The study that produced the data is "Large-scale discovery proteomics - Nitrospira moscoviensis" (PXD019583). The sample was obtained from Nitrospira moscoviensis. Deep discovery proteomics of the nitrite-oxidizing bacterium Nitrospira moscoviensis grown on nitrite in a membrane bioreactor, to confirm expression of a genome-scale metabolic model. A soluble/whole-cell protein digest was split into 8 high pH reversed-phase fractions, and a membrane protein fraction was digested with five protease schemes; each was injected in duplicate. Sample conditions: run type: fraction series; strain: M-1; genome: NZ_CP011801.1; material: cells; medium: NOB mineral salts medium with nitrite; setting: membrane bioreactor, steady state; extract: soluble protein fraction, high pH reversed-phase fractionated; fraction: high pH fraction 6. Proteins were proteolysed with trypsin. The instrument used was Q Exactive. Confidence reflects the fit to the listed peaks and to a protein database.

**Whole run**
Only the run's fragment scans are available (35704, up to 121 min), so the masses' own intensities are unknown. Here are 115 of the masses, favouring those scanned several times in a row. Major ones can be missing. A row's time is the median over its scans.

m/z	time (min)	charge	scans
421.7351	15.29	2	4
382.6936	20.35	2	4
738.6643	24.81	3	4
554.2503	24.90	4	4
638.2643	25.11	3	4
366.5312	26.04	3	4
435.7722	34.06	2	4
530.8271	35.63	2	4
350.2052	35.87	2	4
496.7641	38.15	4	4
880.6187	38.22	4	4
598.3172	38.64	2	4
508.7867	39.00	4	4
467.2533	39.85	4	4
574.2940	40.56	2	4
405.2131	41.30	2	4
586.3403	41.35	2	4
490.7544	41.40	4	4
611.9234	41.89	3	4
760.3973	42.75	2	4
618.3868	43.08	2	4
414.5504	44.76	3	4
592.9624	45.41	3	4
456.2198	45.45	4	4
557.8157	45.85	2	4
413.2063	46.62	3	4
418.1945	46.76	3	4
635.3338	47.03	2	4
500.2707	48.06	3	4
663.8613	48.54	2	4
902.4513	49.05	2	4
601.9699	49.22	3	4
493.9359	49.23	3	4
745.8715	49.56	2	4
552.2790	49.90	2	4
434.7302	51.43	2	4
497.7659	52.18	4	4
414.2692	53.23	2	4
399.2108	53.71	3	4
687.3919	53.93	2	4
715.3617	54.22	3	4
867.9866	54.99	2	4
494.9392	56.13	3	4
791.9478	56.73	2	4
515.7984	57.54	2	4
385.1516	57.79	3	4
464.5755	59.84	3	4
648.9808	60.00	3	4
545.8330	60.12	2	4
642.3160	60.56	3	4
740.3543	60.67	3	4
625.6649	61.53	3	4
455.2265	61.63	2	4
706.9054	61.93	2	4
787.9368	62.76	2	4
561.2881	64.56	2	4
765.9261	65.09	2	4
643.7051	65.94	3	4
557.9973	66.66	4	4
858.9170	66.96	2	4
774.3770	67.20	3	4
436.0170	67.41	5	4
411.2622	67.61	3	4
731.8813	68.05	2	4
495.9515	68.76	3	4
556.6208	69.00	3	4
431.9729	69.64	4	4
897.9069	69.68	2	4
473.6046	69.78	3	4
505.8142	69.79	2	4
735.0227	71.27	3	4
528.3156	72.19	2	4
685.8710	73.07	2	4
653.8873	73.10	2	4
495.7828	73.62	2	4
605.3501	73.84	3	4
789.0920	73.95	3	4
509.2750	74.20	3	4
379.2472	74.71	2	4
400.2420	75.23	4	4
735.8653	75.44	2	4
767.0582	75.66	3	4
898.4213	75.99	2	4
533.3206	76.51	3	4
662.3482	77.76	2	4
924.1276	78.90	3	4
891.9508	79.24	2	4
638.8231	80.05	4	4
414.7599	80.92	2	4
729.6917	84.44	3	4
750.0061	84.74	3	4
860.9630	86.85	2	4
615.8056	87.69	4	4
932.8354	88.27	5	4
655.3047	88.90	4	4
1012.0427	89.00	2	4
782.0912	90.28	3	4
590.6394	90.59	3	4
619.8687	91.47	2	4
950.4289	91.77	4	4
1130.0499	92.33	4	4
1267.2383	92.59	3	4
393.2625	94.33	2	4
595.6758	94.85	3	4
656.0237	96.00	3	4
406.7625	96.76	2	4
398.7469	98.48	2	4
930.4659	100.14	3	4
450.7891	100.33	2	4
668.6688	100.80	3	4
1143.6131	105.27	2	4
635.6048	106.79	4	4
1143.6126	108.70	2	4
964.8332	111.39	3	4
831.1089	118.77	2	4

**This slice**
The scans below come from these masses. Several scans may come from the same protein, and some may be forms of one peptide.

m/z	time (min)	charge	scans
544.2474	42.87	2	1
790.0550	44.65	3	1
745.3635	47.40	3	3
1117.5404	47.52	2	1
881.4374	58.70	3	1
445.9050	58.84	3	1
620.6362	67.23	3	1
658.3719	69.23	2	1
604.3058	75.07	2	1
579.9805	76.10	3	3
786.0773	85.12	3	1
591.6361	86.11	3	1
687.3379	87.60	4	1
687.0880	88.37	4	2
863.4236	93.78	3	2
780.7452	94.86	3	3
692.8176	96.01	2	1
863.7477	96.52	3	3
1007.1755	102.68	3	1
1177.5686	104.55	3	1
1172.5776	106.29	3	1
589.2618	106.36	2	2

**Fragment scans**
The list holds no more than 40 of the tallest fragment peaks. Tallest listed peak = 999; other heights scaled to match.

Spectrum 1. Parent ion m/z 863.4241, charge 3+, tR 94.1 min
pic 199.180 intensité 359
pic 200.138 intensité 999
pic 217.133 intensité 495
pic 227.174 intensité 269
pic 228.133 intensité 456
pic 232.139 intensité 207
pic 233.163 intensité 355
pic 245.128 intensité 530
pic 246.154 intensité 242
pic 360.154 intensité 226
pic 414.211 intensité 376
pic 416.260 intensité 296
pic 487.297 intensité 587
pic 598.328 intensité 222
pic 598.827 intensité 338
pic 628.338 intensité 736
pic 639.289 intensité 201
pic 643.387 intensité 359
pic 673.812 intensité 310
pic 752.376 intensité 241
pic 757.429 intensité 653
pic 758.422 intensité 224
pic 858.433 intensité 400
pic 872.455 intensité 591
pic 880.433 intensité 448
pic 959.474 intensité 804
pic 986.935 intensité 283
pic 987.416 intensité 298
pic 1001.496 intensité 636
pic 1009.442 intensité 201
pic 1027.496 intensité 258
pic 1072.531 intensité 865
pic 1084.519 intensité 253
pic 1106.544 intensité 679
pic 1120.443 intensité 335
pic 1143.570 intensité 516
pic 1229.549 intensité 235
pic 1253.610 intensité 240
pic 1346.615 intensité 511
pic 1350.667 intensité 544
Ranking:
1. LLC(cam)DHLGAFGFDVAAEDNGVAGLAR - very high
Assignments: y(11) 1072.531, y(8) 757.429, y(10) 1001.496, y(9) 872.455, y(5) 487.297, y(12) 1143.570, b(12) 1346.615, internal-GVA 228.133, b(8) 880.433, y(7) 643.387, a(2) 199.180, b(12)++ 673.812, y(4) 416.260, b(2) 227.174, b(9) 1027.496, b(10) 1084.519, y(2) 246.154, b(6) 752.376, b(5) 639.289

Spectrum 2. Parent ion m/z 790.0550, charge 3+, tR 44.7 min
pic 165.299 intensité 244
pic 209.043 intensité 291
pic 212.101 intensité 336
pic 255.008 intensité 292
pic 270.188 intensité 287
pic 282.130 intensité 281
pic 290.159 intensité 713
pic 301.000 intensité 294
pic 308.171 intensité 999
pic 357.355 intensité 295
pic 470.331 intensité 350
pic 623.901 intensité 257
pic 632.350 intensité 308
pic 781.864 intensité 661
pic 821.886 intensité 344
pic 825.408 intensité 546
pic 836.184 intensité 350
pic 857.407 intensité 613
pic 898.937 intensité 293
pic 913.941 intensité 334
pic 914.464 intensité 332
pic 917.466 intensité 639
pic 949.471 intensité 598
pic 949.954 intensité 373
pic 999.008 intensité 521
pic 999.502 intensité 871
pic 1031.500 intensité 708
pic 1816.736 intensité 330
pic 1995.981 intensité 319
Ranking:
1. GLHYALAAMHRPQAEASLM(ox)ER - low
2. GLHYALAAM(ox)HRPQAEASLMER - low
These differ only in where the modification sits.
Assignments for the leading candidate: b(3) 308.171, b(3)-H2O 290.159, y(17)-CH4SO++ 917.466, y(15)++ 857.407, y(17)++ 949.471, y(15)-CH4SO++ 825.408, y(14)++ 821.886, y(16)++ 913.941

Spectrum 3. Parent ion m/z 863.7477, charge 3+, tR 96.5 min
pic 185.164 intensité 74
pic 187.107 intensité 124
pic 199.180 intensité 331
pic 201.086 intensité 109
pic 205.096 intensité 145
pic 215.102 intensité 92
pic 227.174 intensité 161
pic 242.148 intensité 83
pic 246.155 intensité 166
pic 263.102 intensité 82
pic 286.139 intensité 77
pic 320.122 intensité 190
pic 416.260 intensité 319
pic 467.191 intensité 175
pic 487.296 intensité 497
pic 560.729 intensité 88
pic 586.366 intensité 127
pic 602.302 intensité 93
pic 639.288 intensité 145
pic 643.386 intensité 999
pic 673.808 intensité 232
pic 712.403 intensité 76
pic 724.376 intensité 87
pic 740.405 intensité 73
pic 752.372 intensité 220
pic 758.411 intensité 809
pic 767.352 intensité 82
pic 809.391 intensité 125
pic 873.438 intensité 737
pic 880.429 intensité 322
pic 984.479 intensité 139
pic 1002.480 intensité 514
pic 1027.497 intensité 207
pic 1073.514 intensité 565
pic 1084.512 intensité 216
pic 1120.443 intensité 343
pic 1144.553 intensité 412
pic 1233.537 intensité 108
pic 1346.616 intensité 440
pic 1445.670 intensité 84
Compared with scan 1, the neutral mass is about 0.97 Da heavier. The peaks in common include scan 1's b(9), b(10), b(12), b(12)++, y(2), y(4), y(5) and y(7). Shifted by that mass: scan 1's y(8) to 758.411, y(9) to 873.438, y(10) to 1002.480, y(11) to 1073.514, y(12) to 1144.553.
Ranking:
1. LLC(cam)DHLGAFGFDVAAEDN(deam)GVAGLAR - very high
Assignments: y(7) 643.386, y(8) 758.411, y(9) 873.438, y(11) 1073.514, y(10) 1002.480, y(5) 487.296, b(12) 1346.616, y(12) 1144.553, a(2) 199.180, b(8) 880.429, y(4) 416.260, b(12)++ 673.808, b(6) 752.372, b(10) 1084.512, b(9) 1027.497, internal-GFD 320.122, internal-FGFD 467.191, y(2) 246.155, b(2) 227.174, internal-FG 205.096, b(5) 639.288, y(6) 586.366, b(7) 809.391, internal-DV-CO 187.107, internal-AE 201.086, internal-DV 215.102, a(6) 724.376, b(13) 1445.670, internal-LGA 242.148, internal-FD 263.102, internal-DVA 286.139

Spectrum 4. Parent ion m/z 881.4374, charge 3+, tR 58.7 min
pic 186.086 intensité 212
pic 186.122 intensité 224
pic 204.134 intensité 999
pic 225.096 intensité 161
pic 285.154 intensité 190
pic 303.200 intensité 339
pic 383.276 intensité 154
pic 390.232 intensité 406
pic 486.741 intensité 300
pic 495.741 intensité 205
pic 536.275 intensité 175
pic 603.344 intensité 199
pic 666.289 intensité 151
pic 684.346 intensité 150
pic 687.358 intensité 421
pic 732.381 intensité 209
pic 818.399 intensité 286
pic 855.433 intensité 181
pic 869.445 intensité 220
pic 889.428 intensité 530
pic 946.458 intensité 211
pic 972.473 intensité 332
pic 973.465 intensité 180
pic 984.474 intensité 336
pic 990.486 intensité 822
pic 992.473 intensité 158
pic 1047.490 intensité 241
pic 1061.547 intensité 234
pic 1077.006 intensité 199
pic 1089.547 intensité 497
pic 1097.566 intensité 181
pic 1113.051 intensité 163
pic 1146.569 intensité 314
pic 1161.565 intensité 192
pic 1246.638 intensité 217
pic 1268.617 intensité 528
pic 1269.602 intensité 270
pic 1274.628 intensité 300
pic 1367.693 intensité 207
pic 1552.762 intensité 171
Ranking: unassigned

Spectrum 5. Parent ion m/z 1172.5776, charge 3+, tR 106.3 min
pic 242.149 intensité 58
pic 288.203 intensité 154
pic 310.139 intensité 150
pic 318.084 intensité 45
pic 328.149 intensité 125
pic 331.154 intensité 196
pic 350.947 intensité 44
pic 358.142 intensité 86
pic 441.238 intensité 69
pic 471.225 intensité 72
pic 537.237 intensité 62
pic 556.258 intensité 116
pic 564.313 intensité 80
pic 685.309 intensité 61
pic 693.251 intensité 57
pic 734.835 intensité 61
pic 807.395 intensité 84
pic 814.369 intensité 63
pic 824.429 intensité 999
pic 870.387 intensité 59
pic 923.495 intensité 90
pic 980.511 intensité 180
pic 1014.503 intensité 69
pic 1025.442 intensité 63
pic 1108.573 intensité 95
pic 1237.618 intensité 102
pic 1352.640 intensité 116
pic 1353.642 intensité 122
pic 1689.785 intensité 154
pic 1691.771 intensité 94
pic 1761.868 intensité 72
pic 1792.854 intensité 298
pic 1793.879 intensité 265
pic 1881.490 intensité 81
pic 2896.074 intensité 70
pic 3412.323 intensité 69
Ranking:
1. FSDGAIVGYDPMELLLPTEIDEQGVPYFEIR as its M+2 isotope - high
Assignments: y(6) 824.429, y(15) 1792.854, y(8) 980.511, y(2) 288.203, internal-PTE-H2O 310.139, internal-PTE 328.149, y(11) isotope 1353.642, internal-PTEID 556.258, y(11) 1352.640, y(10) 1237.618, y(9) 1108.573, y(7) 923.495, internal-PME 358.142, y(6)-NH3 807.395, y(4) 564.313, internal-PMEL 471.225, b(10) 1025.442, internal-GAI 242.149

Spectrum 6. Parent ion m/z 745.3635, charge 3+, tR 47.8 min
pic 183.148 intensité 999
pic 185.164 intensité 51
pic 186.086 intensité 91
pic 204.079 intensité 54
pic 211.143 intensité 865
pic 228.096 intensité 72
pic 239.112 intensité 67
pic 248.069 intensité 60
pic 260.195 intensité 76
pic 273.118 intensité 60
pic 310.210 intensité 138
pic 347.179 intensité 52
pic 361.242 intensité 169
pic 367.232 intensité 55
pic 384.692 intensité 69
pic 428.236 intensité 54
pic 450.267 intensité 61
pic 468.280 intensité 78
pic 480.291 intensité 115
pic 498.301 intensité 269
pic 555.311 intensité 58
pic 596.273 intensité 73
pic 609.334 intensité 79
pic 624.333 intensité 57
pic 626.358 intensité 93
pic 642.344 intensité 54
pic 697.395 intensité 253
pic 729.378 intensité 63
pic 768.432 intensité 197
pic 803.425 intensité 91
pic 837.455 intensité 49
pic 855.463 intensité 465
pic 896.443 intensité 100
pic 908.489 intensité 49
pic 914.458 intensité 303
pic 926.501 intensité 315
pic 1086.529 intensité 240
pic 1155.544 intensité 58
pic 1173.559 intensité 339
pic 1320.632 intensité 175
Ranking:
1. PLVGTSSSGQFSC(cam)ASAAQHTLK - very high
Assignments: a(2) 183.148, b(2) 211.143, y(8) 855.463, y(11) 1173.559, y(9) 926.501, b(10) 914.458, y(4) 498.301, y(6) 697.395, y(10) 1086.529, y(7) 768.432, y(12) 1320.632, y(3) 361.242, b(3) 310.210, y(4)-H2O 480.291, b(10)-H2O 896.443, y(5) 626.358, internal-GQ 186.086, y(5)-NH3 609.334, b(5) 468.280, y(2) 260.195, internal-HT 239.112, b(8) 729.378, b(5)-H2O 450.267, internal-SC(cam) 248.069, internal-SGQ 273.118, b(6) 555.311, y(11)-H2O 1155.544, b(7)-H2O 624.333, b(4) 367.232, y(8)++ 428.236, b(7) 642.344, y(9)-H2O 908.489, y(8)-H2O 837.455

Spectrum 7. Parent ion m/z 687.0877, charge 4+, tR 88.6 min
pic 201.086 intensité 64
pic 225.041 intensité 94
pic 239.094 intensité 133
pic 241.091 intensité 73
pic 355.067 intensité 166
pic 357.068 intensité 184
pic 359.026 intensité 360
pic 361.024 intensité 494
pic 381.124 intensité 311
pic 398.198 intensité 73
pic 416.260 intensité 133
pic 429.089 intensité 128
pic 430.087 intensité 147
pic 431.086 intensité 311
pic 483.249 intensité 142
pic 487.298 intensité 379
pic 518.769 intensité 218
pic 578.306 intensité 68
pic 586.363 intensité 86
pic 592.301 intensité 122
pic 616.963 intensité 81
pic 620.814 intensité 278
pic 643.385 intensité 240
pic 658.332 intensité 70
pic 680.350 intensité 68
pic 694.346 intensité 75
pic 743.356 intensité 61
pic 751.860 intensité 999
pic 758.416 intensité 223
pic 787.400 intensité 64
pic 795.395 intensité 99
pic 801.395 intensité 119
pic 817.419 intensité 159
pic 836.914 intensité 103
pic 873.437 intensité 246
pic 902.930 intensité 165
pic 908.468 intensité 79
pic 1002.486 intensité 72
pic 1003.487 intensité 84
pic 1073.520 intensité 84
Compared with scan 3, the neutral mass is about 156.10 Da heavier. The peaks in common include scan 3's y(4), y(5), y(6), y(7), y(8), y(9), y(10) and y(11). Shifted by that mass, divided by the ion's charge: that scan's b(5) to 795.395 (b(6) here), b(6) to 908.468 (b(7) here), b(12)++ to 751.860 (b(13)++ here).
Ranking:
1. RLLC(cam)DHLGAFGFDVAAEDN(deam)GVAGLAR - very high
Assignments: b(13)++ 751.860, y(5) 487.298, b(11)++ 620.814, y(9) 873.437, y(7) 643.385, y(8) 758.416, b(9)++ 518.769, b(8)++ 483.249, y(4) 416.260, b(10)++ 592.301, b(14)++ 801.395, b(15)++ 836.914, b(6) 795.395, y(6) 586.363, y(10) isotope 1003.487, y(11) 1073.520, b(7) 908.468, b(12)++ 694.346, b(6)++ 398.198, y(10) 1002.486, b(5) 658.332, internal-AE 201.086

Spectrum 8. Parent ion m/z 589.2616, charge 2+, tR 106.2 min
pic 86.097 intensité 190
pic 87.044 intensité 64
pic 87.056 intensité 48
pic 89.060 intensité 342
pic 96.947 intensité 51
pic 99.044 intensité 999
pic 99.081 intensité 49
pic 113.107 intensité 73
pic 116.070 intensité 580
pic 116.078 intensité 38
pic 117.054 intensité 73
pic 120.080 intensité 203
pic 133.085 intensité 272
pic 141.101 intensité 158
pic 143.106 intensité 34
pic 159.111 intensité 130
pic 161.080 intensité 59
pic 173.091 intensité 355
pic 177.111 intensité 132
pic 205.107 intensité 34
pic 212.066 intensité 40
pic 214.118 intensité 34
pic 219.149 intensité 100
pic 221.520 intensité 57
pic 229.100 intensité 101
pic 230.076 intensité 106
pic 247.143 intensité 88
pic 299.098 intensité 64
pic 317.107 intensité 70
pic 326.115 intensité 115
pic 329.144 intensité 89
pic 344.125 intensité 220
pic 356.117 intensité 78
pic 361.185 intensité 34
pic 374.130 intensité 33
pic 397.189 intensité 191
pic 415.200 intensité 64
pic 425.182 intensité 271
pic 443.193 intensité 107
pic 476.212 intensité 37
Ranking:
1. C(pyrocam)LSVFVNDSGP - low
Assignments: y(1) 116.070, y(2) 173.091, b(4)-H2O 425.182, b(3) 344.125, imm. F 120.080, imm. L/I 86.097, b(3)-H2O 326.115, b(4) 443.193, a(2) 229.100, internal-VND 329.144, internal-NDS 317.107, internal-NDS-H2O 299.098, a(4) 415.200, imm. N 87.056, internal-FVND 476.212, internal-FVN 361.185, internal-NDSG 374.130

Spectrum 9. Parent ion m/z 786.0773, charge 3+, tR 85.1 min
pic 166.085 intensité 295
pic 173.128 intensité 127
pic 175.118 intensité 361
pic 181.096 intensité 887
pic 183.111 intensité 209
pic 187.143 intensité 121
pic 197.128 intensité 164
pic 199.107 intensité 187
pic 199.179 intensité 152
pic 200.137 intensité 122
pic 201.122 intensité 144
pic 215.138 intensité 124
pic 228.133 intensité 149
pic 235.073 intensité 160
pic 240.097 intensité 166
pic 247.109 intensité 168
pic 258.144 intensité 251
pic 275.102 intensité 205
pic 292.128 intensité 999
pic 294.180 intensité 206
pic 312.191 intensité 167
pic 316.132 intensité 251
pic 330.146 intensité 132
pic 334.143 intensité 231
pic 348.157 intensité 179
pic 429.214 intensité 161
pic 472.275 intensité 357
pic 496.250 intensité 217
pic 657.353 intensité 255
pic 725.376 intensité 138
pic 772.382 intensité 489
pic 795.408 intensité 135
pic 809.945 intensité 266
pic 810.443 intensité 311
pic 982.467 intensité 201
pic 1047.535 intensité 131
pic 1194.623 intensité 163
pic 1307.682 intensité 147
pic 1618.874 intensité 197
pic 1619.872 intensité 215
Ranking:
1. YQVM(ox)SIPTILFFKN(deam)GQPVEK - high
Assignments: b(2) 292.128, y(7) 772.382, y(4) 472.275, y(14)++ isotope 810.443, y(14)++ 809.945, y(6) 657.353, internal-VM(ox)S-H2O 316.132, y(2)-H2O 258.144, internal-VM(ox)S 334.143, y(14) isotope 1619.872, internal-IPT-H2O 294.180, b(2)-NH3 275.102, y(14) 1618.874, internal-M(ox)SI 348.157, internal-IPT 312.191, y(10) 1194.623, y(11) 1307.682, internal-M(ox)SI-H2O 330.146, y(9) 1047.535

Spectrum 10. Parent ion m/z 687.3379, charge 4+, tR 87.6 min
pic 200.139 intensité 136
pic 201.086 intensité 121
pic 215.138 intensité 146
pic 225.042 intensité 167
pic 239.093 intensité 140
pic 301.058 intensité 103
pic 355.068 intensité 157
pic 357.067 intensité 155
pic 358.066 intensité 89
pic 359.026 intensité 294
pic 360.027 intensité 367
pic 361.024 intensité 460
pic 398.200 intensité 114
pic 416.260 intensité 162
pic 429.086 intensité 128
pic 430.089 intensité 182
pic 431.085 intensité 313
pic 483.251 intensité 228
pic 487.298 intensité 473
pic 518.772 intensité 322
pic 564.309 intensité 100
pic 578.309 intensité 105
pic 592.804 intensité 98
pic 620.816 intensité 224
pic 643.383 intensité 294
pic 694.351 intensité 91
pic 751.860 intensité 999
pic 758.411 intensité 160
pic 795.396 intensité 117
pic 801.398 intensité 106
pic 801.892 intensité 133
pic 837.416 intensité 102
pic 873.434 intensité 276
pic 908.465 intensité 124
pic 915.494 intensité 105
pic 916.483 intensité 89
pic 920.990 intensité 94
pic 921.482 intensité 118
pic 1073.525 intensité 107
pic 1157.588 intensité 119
Ranking:
1. RLLC(cam)DHLGAFGFDVAAEDN(deam)GVAGLAR as its M+1 isotope - high
Assignments: b(13)++ 751.860, y(5) 487.298, b(9)++ 518.772, y(7) 643.383, y(9) 873.434, b(8)++ 483.251, b(11)++ 620.816, y(4) 416.260, y(8) 758.411, b(14)++ isotope 801.892, b(7) 908.465, internal-AE 201.086, b(6) 795.396, b(6)++ 398.200, y(11) 1073.525, b(14)++ 801.398, b(12)++ 694.351

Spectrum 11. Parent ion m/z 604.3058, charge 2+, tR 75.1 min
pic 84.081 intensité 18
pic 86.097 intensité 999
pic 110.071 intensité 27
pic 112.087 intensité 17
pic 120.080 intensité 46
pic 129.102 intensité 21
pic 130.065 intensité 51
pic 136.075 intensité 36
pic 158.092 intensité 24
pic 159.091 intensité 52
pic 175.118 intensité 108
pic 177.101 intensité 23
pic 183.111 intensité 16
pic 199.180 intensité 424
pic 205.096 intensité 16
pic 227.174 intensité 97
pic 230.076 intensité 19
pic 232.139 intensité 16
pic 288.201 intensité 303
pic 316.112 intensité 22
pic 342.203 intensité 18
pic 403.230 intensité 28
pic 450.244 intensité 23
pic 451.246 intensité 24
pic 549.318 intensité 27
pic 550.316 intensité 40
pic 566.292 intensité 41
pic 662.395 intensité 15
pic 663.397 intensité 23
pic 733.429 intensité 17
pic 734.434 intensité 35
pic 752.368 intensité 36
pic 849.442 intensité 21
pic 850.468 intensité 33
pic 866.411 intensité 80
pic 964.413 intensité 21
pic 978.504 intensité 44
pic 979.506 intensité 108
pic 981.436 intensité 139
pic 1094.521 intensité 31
Ranking:
1. ILDNWYDLR - very high
Assignments: imm. L/I 86.097, a(2) 199.180, y(2) 288.201, y(7) 981.436, y(1) 175.118, b(2) 227.174, y(6) 866.411, imm. W 159.091, y(4) 566.292, y(5) 752.368, imm. Y 136.075, y(8) 1094.521, y(3) 403.230, y(1)-NH3 158.092, y(7)-NH3 964.413, internal-DN 230.076, b(3) 342.203, imm. R-NH3 112.087

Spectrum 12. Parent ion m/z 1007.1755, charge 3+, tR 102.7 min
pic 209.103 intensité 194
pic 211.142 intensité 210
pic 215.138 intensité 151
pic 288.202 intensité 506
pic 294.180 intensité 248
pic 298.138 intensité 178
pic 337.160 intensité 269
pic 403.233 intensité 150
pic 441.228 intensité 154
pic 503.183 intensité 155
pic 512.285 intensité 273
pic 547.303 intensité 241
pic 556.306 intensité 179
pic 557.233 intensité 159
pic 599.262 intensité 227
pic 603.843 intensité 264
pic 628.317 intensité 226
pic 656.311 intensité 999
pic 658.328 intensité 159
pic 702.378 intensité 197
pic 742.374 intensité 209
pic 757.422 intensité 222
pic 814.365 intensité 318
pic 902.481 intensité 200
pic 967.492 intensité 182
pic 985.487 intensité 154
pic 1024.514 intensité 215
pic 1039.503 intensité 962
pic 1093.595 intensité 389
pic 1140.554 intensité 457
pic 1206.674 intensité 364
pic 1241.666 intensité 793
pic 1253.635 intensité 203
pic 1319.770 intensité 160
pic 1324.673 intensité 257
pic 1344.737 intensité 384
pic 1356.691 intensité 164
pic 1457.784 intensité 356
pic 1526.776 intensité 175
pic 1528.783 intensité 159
Ranking:
1. AHQYGVPTIGWGSDILALTPAETEAFFK - high
Assignments: b(6) 656.311, y(9) 1039.503, y(10) 1140.554, y(4) 512.285, b(3) 337.160, y(12) 1324.673, y(2) 294.180, internal-PAETEA 599.262, a(6) 628.317, b(10) 1024.514, y(6) 742.374, y(11) 1253.635, b(2) 209.103, b(9) 967.492, internal-PAE 298.138

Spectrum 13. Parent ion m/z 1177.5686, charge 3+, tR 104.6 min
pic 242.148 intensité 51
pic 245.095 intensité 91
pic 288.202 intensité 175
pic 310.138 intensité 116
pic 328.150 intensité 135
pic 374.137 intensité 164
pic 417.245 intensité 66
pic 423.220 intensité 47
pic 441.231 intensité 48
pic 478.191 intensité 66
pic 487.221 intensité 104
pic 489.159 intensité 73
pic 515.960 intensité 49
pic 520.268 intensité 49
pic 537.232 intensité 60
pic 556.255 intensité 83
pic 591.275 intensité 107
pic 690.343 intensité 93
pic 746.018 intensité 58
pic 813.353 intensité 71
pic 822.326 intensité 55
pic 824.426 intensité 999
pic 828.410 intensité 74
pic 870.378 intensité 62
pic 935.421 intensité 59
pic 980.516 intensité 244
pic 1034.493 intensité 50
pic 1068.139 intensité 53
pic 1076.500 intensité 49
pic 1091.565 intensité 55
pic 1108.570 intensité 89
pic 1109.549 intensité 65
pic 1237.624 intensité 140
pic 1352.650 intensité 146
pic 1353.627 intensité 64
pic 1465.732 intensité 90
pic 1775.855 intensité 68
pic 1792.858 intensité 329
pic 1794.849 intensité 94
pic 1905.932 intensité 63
Ranking:
1. FSDGAIVGYDPM(ox)ELLLPTEIDEQGVPYFEIR as its M+1 isotope - high
Assignments: y(6) 824.426, y(15) 1792.858, y(8) 980.516, y(2) 288.202, internal-PM(ox)E 374.137, y(11) 1352.650, y(10) 1237.624, internal-PTE 328.150, internal-PTE-H2O 310.138, b(6) 591.275, internal-PM(ox)EL 487.221, b(7) 690.343, internal-PM(ox) 245.095, y(12) 1465.732, y(9) 1108.570, internal-PTEID 556.255, internal-DPM(ox)E 489.159, y(15)-NH3 1775.855, y(3) 417.245, b(5) 478.191, y(16) 1905.932, internal-PYFE 537.232, internal-GAI 242.148, internal-LPTE 441.231

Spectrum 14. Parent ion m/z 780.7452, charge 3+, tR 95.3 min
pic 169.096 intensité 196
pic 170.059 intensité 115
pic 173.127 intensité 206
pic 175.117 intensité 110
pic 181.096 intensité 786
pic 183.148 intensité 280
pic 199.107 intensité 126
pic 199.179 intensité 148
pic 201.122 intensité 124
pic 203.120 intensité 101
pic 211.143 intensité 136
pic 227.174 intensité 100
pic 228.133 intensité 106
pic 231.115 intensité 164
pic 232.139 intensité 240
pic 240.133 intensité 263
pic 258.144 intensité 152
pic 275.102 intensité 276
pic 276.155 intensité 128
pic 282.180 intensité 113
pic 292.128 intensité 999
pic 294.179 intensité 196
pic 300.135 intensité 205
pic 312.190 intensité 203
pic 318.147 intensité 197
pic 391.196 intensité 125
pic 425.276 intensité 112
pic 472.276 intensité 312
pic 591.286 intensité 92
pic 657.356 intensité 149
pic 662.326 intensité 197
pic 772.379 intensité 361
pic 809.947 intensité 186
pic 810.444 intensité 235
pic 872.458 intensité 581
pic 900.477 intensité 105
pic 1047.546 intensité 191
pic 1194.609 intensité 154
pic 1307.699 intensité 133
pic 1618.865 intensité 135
Compared with scan 9, this peptide measures about 16.00 Da lighter. The peaks in common include scan 9's y(4), y(6), y(7), y(9), y(10), y(11), y(14) and y(14)++.
Ranking:
1. YQVMSIPTILFFKN(deam)GQPVEK - very high
Assignments: b(2) 292.128, y(7) 772.379, y(4) 472.276, b(2)-NH3 275.102, y(14)++ isotope 810.444, internal-VMS-H2O 300.135, internal-IPT 312.190, internal-VMS 318.147, internal-IPT-H2O 294.179, y(9) 1047.546, y(14)++ 809.947, y(10) 1194.609, y(2)-H2O 258.144, y(6) 657.356, y(14) 1618.865, y(11) 1307.699, y(2) 276.155, b(3) 391.196, internal-IPTI 425.276, y(8) 900.477

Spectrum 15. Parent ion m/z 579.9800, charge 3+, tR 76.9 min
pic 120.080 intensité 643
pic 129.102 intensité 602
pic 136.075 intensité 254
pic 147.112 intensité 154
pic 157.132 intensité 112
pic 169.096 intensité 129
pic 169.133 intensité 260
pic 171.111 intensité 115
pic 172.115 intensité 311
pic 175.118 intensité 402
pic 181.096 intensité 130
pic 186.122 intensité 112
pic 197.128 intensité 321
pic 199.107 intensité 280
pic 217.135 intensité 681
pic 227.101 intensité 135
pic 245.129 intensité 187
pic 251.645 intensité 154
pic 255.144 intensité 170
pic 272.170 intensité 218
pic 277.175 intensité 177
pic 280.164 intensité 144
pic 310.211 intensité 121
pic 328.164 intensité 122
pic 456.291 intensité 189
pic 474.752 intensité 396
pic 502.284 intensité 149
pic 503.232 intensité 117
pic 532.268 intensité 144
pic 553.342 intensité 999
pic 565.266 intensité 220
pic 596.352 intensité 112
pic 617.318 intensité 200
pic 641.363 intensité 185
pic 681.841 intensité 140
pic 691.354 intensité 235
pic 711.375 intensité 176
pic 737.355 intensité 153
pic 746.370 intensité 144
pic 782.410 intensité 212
Ranking:
1. FPTVPVIAMADAAHVAK - high
Assignments: a(2) 217.135, imm. F 120.080, y(1)-H2O 129.102, y(8) 782.410, b(2) 245.129, b(6) 641.363, y(7) 711.375, y(1) 147.112, b(3)-H2O 328.164, internal-PVI 310.211, y(6) 596.352

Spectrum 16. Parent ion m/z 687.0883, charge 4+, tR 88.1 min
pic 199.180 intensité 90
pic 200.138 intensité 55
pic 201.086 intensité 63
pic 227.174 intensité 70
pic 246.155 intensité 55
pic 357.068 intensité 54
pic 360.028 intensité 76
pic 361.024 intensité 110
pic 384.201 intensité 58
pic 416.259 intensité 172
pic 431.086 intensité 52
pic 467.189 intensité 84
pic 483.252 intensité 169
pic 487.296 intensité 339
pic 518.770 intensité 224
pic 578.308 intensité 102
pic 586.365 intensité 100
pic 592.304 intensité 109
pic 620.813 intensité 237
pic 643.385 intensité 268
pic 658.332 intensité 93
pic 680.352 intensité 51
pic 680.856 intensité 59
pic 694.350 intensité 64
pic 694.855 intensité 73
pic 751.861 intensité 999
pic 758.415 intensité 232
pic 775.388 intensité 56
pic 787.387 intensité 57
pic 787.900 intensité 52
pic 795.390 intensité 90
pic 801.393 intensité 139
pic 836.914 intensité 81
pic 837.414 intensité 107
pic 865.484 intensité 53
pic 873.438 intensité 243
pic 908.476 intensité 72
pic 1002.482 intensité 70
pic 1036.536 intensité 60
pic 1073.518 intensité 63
The same precursor as scan 7 and at about the same time. Recurring here: scan 7's y(4), y(5), y(6), y(7), y(8), y(9), y(10) and y(11).
Ranking:
1. RLLC(cam)DHLGAFGFDVAAEDN(deam)GVAGLAR - very high
Assignments: b(13)++ 751.861, y(5) 487.296, y(7) 643.385, y(9) 873.438, b(11)++ 620.813, y(8) 758.415, b(9)++ 518.770, y(4) 416.259, b(8)++ 483.252, b(14)++ 801.393, b(10)++ 592.304, b(15)++ isotope 837.414, y(6) 586.365, b(5) 658.332, internal-LL-CO 199.180, b(6) 795.390, internal-FGFD 467.189, b(15)++ 836.914, b(12)++ isotope 694.855, b(7) 908.476, y(10) 1002.482, internal-LL 227.174, b(12)++ 694.350, internal-AE 201.086, y(11) 1073.518, b(9) 1036.536, y(2) 246.155

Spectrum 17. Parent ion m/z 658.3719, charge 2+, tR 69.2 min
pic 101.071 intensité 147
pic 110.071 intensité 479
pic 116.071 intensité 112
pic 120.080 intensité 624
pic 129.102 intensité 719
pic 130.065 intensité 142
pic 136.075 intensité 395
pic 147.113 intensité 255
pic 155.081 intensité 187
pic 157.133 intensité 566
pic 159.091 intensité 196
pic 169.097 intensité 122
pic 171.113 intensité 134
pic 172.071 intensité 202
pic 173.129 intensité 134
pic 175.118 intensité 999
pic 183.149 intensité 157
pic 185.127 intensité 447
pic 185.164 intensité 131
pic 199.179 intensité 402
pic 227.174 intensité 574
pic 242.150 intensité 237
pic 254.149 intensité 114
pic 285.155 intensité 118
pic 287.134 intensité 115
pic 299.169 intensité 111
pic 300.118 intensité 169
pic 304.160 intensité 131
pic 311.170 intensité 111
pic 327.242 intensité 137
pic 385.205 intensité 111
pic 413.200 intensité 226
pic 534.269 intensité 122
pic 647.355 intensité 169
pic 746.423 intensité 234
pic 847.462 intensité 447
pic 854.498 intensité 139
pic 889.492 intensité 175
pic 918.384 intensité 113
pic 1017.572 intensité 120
Ranking:
1. LANGLTVLMVER - very high
Assignments: y(1) 175.118, a(2) 157.133, y(7) 847.462, b(2) 185.127, y(6) 746.423, y(5) 647.355, y(2) 304.160, y(4) 534.269, y(9) 1017.572, internal-NGL 285.155, y(2)-NH3 287.134, b(3) 299.169

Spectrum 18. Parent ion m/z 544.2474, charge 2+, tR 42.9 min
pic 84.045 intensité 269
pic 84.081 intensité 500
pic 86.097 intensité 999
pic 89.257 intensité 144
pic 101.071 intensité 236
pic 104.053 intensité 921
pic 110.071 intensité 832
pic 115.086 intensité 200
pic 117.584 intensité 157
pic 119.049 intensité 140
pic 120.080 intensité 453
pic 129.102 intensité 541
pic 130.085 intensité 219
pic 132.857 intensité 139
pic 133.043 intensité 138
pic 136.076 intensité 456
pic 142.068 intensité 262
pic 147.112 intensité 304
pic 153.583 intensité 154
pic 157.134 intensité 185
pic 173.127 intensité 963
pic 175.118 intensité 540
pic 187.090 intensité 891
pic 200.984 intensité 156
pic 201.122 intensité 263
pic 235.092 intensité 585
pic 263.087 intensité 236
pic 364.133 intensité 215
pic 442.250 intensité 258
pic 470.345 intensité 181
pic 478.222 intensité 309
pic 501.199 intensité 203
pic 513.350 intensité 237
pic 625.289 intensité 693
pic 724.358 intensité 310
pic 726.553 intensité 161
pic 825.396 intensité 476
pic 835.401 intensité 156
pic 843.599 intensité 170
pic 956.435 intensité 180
Ranking:
1. MMTVFSSER - very high
Assignments: imm. M 104.053, y(5) 625.289, a(2) 235.092, y(1) 175.118, y(7) 825.396, imm. F 120.080, y(6) 724.358, y(4) 478.222, imm. E-H2O 84.045, b(2) 263.087, b(3) 364.133, y(8) 956.435

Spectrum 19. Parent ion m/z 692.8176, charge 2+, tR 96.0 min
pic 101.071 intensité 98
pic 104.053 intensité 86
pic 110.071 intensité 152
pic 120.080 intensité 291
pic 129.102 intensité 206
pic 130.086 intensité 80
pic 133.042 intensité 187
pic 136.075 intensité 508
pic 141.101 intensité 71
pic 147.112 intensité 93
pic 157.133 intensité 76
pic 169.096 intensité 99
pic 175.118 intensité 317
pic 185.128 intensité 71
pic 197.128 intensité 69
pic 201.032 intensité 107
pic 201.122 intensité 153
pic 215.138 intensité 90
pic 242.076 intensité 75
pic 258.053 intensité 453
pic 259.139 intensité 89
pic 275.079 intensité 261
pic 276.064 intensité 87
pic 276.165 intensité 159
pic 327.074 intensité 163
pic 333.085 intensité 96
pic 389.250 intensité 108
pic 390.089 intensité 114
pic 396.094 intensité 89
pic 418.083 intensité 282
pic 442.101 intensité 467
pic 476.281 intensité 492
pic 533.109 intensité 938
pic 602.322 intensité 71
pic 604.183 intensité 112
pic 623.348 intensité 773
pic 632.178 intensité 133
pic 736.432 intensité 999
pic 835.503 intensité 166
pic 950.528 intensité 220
Ranking:
1. C(cam)GGC(cam)DVLFSLTR - very high
Assignments: y(6) 736.432, y(5) 623.348, y(4) 476.281, y(1) 175.118, imm. F 120.080, b(3) 275.079, y(8) 950.528, a(1) 133.042, y(7) 835.503, y(2) 276.165, internal-SL 201.122, y(3) 389.250, internal-GC(cam)D 333.085, internal-LT 215.138, y(2)-NH3 259.139, internal-C(cam)D 276.064, internal-LT-H2O 197.128

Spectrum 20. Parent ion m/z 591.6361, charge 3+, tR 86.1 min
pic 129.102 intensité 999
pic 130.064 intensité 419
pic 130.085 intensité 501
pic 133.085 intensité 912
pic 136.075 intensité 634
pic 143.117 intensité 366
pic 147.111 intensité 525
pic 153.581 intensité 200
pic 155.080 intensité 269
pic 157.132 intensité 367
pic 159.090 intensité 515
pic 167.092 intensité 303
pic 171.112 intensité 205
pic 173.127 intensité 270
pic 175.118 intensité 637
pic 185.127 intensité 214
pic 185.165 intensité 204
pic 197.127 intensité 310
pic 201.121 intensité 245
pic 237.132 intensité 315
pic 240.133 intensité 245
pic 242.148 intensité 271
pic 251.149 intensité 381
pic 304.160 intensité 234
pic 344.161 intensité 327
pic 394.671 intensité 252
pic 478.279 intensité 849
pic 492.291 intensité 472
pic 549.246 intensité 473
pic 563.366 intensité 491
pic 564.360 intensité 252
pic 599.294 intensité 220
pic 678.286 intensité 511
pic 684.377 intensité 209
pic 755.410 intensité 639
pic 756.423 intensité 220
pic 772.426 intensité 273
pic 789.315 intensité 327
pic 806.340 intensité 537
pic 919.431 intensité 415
Ranking:
1. M(ox)PVLGGLAVLQEMNER - very high
Assignments: b(8) 755.410, y(1) 175.118, y(6) 806.340, y(5) 678.286, y(4) 549.246, y(7) 919.431, y(6)-NH3 789.315, b(3) 344.161, internal-GLA 242.148, y(6)-H2O++ 394.671, y(2) 304.160, b(7) 684.377

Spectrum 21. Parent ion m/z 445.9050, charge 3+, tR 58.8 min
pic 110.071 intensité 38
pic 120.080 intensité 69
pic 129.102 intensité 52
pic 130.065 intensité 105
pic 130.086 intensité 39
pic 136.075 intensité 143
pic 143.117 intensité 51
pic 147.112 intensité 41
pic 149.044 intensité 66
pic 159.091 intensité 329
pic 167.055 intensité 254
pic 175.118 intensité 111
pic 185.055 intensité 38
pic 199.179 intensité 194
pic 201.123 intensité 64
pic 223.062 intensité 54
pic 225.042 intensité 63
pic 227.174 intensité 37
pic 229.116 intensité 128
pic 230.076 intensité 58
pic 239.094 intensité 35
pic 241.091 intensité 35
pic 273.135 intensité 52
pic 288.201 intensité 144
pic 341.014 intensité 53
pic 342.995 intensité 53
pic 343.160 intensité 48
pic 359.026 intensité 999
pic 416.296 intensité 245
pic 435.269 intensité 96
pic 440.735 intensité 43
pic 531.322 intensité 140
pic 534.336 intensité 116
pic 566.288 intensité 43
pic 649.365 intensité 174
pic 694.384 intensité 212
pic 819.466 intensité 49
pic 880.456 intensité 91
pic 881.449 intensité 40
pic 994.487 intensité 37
Compared with scan 11, this peptide measures about 128.10 Da heavier. The peaks in common include scan 11's b(2). Shifted by that mass: that scan's y(2) to 416.296 (y(3) here), y(3) to 531.322 (y(4) here), y(4) to 694.384 (y(5) here), y(5) to 880.456 (y(6) here).
Ranking:
1. ILDNWYDLRK - very high
Assignments: imm. W 159.091, y(3) 416.296, y(5) 694.384, a(2) 199.179, imm. Y 136.075, y(4) 531.322, y(6) 880.456, y(1)-H2O 129.102, internal-LDN 343.160, y(6)++ 440.735, y(1) 147.112, y(1)-NH3 130.086, b(2) 227.174

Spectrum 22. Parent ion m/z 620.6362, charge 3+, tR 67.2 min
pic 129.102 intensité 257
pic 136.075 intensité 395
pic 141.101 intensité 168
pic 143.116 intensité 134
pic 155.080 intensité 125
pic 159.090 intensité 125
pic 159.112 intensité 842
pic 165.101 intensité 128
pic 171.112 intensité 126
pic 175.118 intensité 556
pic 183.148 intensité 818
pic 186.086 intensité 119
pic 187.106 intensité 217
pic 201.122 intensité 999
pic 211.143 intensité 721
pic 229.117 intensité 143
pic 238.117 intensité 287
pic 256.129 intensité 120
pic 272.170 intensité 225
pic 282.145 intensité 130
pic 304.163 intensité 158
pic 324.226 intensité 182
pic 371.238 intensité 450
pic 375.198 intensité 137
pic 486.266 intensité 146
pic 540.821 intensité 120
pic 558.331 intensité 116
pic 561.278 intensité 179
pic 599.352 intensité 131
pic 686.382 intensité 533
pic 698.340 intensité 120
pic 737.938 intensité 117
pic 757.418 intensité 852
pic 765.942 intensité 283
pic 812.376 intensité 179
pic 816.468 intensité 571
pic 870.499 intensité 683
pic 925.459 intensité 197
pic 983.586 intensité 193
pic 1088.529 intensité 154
Ranking:
1. SVQGLDTAYLNHWAER - very high
Assignments: a(2) 159.112, y(1) 175.118, imm. Y 136.075, b(2) 187.106, y(7) 925.459, y(4) 561.278, y(6) 812.376, y(2) 304.163, y(8) 1088.529, y(3) 375.198, imm. W 159.090, y(5) 698.340

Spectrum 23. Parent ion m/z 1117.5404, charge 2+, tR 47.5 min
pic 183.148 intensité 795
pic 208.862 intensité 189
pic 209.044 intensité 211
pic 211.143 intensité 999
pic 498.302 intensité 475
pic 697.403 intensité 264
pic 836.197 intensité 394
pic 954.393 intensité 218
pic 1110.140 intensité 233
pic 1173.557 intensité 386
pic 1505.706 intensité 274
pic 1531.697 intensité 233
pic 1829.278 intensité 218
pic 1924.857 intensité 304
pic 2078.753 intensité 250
Same neutral mass as scan 6, at another charge and at about the same time. Recurring here: scan 6's b(2), y(4), y(6) and y(11).
Ranking:
1. PLVGTSSSGQFSC(cam)ASAAQHTLK - high
Assignments: b(2) 211.143, a(2) 183.148, y(4) 498.302, y(11) 1173.557, y(19) 1924.857, y(14) 1505.706, y(6) 697.403

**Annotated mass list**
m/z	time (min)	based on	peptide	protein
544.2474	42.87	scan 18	MMTVFSSER	Response regulatory domain-containing protein (A0A0K2GHK2)
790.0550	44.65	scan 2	GLHYALAAMHRPQAEASLM(ox)ER (site uncertain)	Lipoprotein LPP20-like domain-containing protein (A0A0K2GFE9)
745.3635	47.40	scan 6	PLVGTSSSGQFSC(cam)ASAAQHTLK	Uncharacterized protein (A0A0K2GC31)
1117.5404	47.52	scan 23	PLVGTSSSGQFSC(cam)ASAAQHTLK	Uncharacterized protein (A0A0K2GC31)
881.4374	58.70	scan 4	not assigned	-
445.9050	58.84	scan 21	ILDNWYDLRK	Lipoprotein LPP20-like domain-containing protein (A0A0K2GFE9)
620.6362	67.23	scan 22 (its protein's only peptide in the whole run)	SVQGLDTAYLNHWAER	Nucleotidyltransferase family protein (A0A0K2GFJ0) (rests on one peptide)
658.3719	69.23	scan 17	LANGLTVLMVER	Putative Peptidase M16 (A0A0K2GJ59)
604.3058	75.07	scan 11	ILDNWYDLR	Lipoprotein LPP20-like domain-containing protein (A0A0K2GFE9)
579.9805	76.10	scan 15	FPTVPVIAMADAAHVAK	Response regulatory domain-containing protein (A0A0K2GHK2)
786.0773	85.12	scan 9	YQVM(ox)SIPTILFFKN(deam)GQPVEK	trxA
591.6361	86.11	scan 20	M(ox)PVLGGLAVLQEMNER	Response regulatory domain-containing protein (A0A0K2GHK2)
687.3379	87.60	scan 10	RLLC(cam)DHLGAFGFDVAAEDN(deam)GVAGLAR as its M+1 isotope	Response regulatory domain-containing protein (A0A0K2GHK2)
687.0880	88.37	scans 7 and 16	RLLC(cam)DHLGAFGFDVAAEDN(deam)GVAGLAR	Response regulatory domain-containing protein (A0A0K2GHK2)
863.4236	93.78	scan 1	LLC(cam)DHLGAFGFDVAAEDNGVAGLAR	Response regulatory domain-containing protein (A0A0K2GHK2)
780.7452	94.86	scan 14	YQVMSIPTILFFKN(deam)GQPVEK	trxA
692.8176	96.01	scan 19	C(cam)GGC(cam)DVLFSLTR	Uncharacterized protein (A0A0K2GC31)
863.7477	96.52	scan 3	LLC(cam)DHLGAFGFDVAAEDN(deam)GVAGLAR	Response regulatory domain-containing protein (A0A0K2GHK2)
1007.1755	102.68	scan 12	AHQYGVPTIGWGSDILALTPAETEAFFK	Putative Peptidase M16 (A0A0K2GJ59)
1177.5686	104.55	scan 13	FSDGAIVGYDPM(ox)ELLLPTEIDEQGVPYFEIR as its M+1 isotope	Uncharacterized protein (A0A0K2GC31)
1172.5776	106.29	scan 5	FSDGAIVGYDPMELLLPTEIDEQGVPYFEIR as its M+2 isotope	Uncharacterized protein (A0A0K2GC31)
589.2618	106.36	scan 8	C(pyrocam)LSVFVNDSGP (only a guess)	Response regulatory domain-containing protein (A0A0K2GHK2), if the peptide is right

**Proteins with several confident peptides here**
- Scans 1, 3, 7, 10, 15, 16, 18 and 20: 5 peptides of Response regulatory domain-containing protein (NITMOv2_4041, A0A0K2GHK2). These scans cover residues 30-38, 71-96 and 115-147 of its 183 residues. Scan 8 may belong here too.
- Scans 2, 11 and 21: 3 peptides of Lipoprotein LPP20-like domain-containing protein (NITMOv2_3175, A0A0K2GFE9). These scans cover residues 121-151 of its 376 residues.
- Scans 5, 6, 13, 19 and 23: 3 peptides of Uncharacterized protein (NITMOv2_2093, A0A0K2GC31). These scans cover residues 2-23, 62-92 and 94-105 of its 121 residues.
- Scans 12 and 17: 2 peptides of Putative Peptidase M16 (NITMOv2_4603, A0A0K2GJ59). These scans cover residues 60-71 and 263-290 of its 543 residues.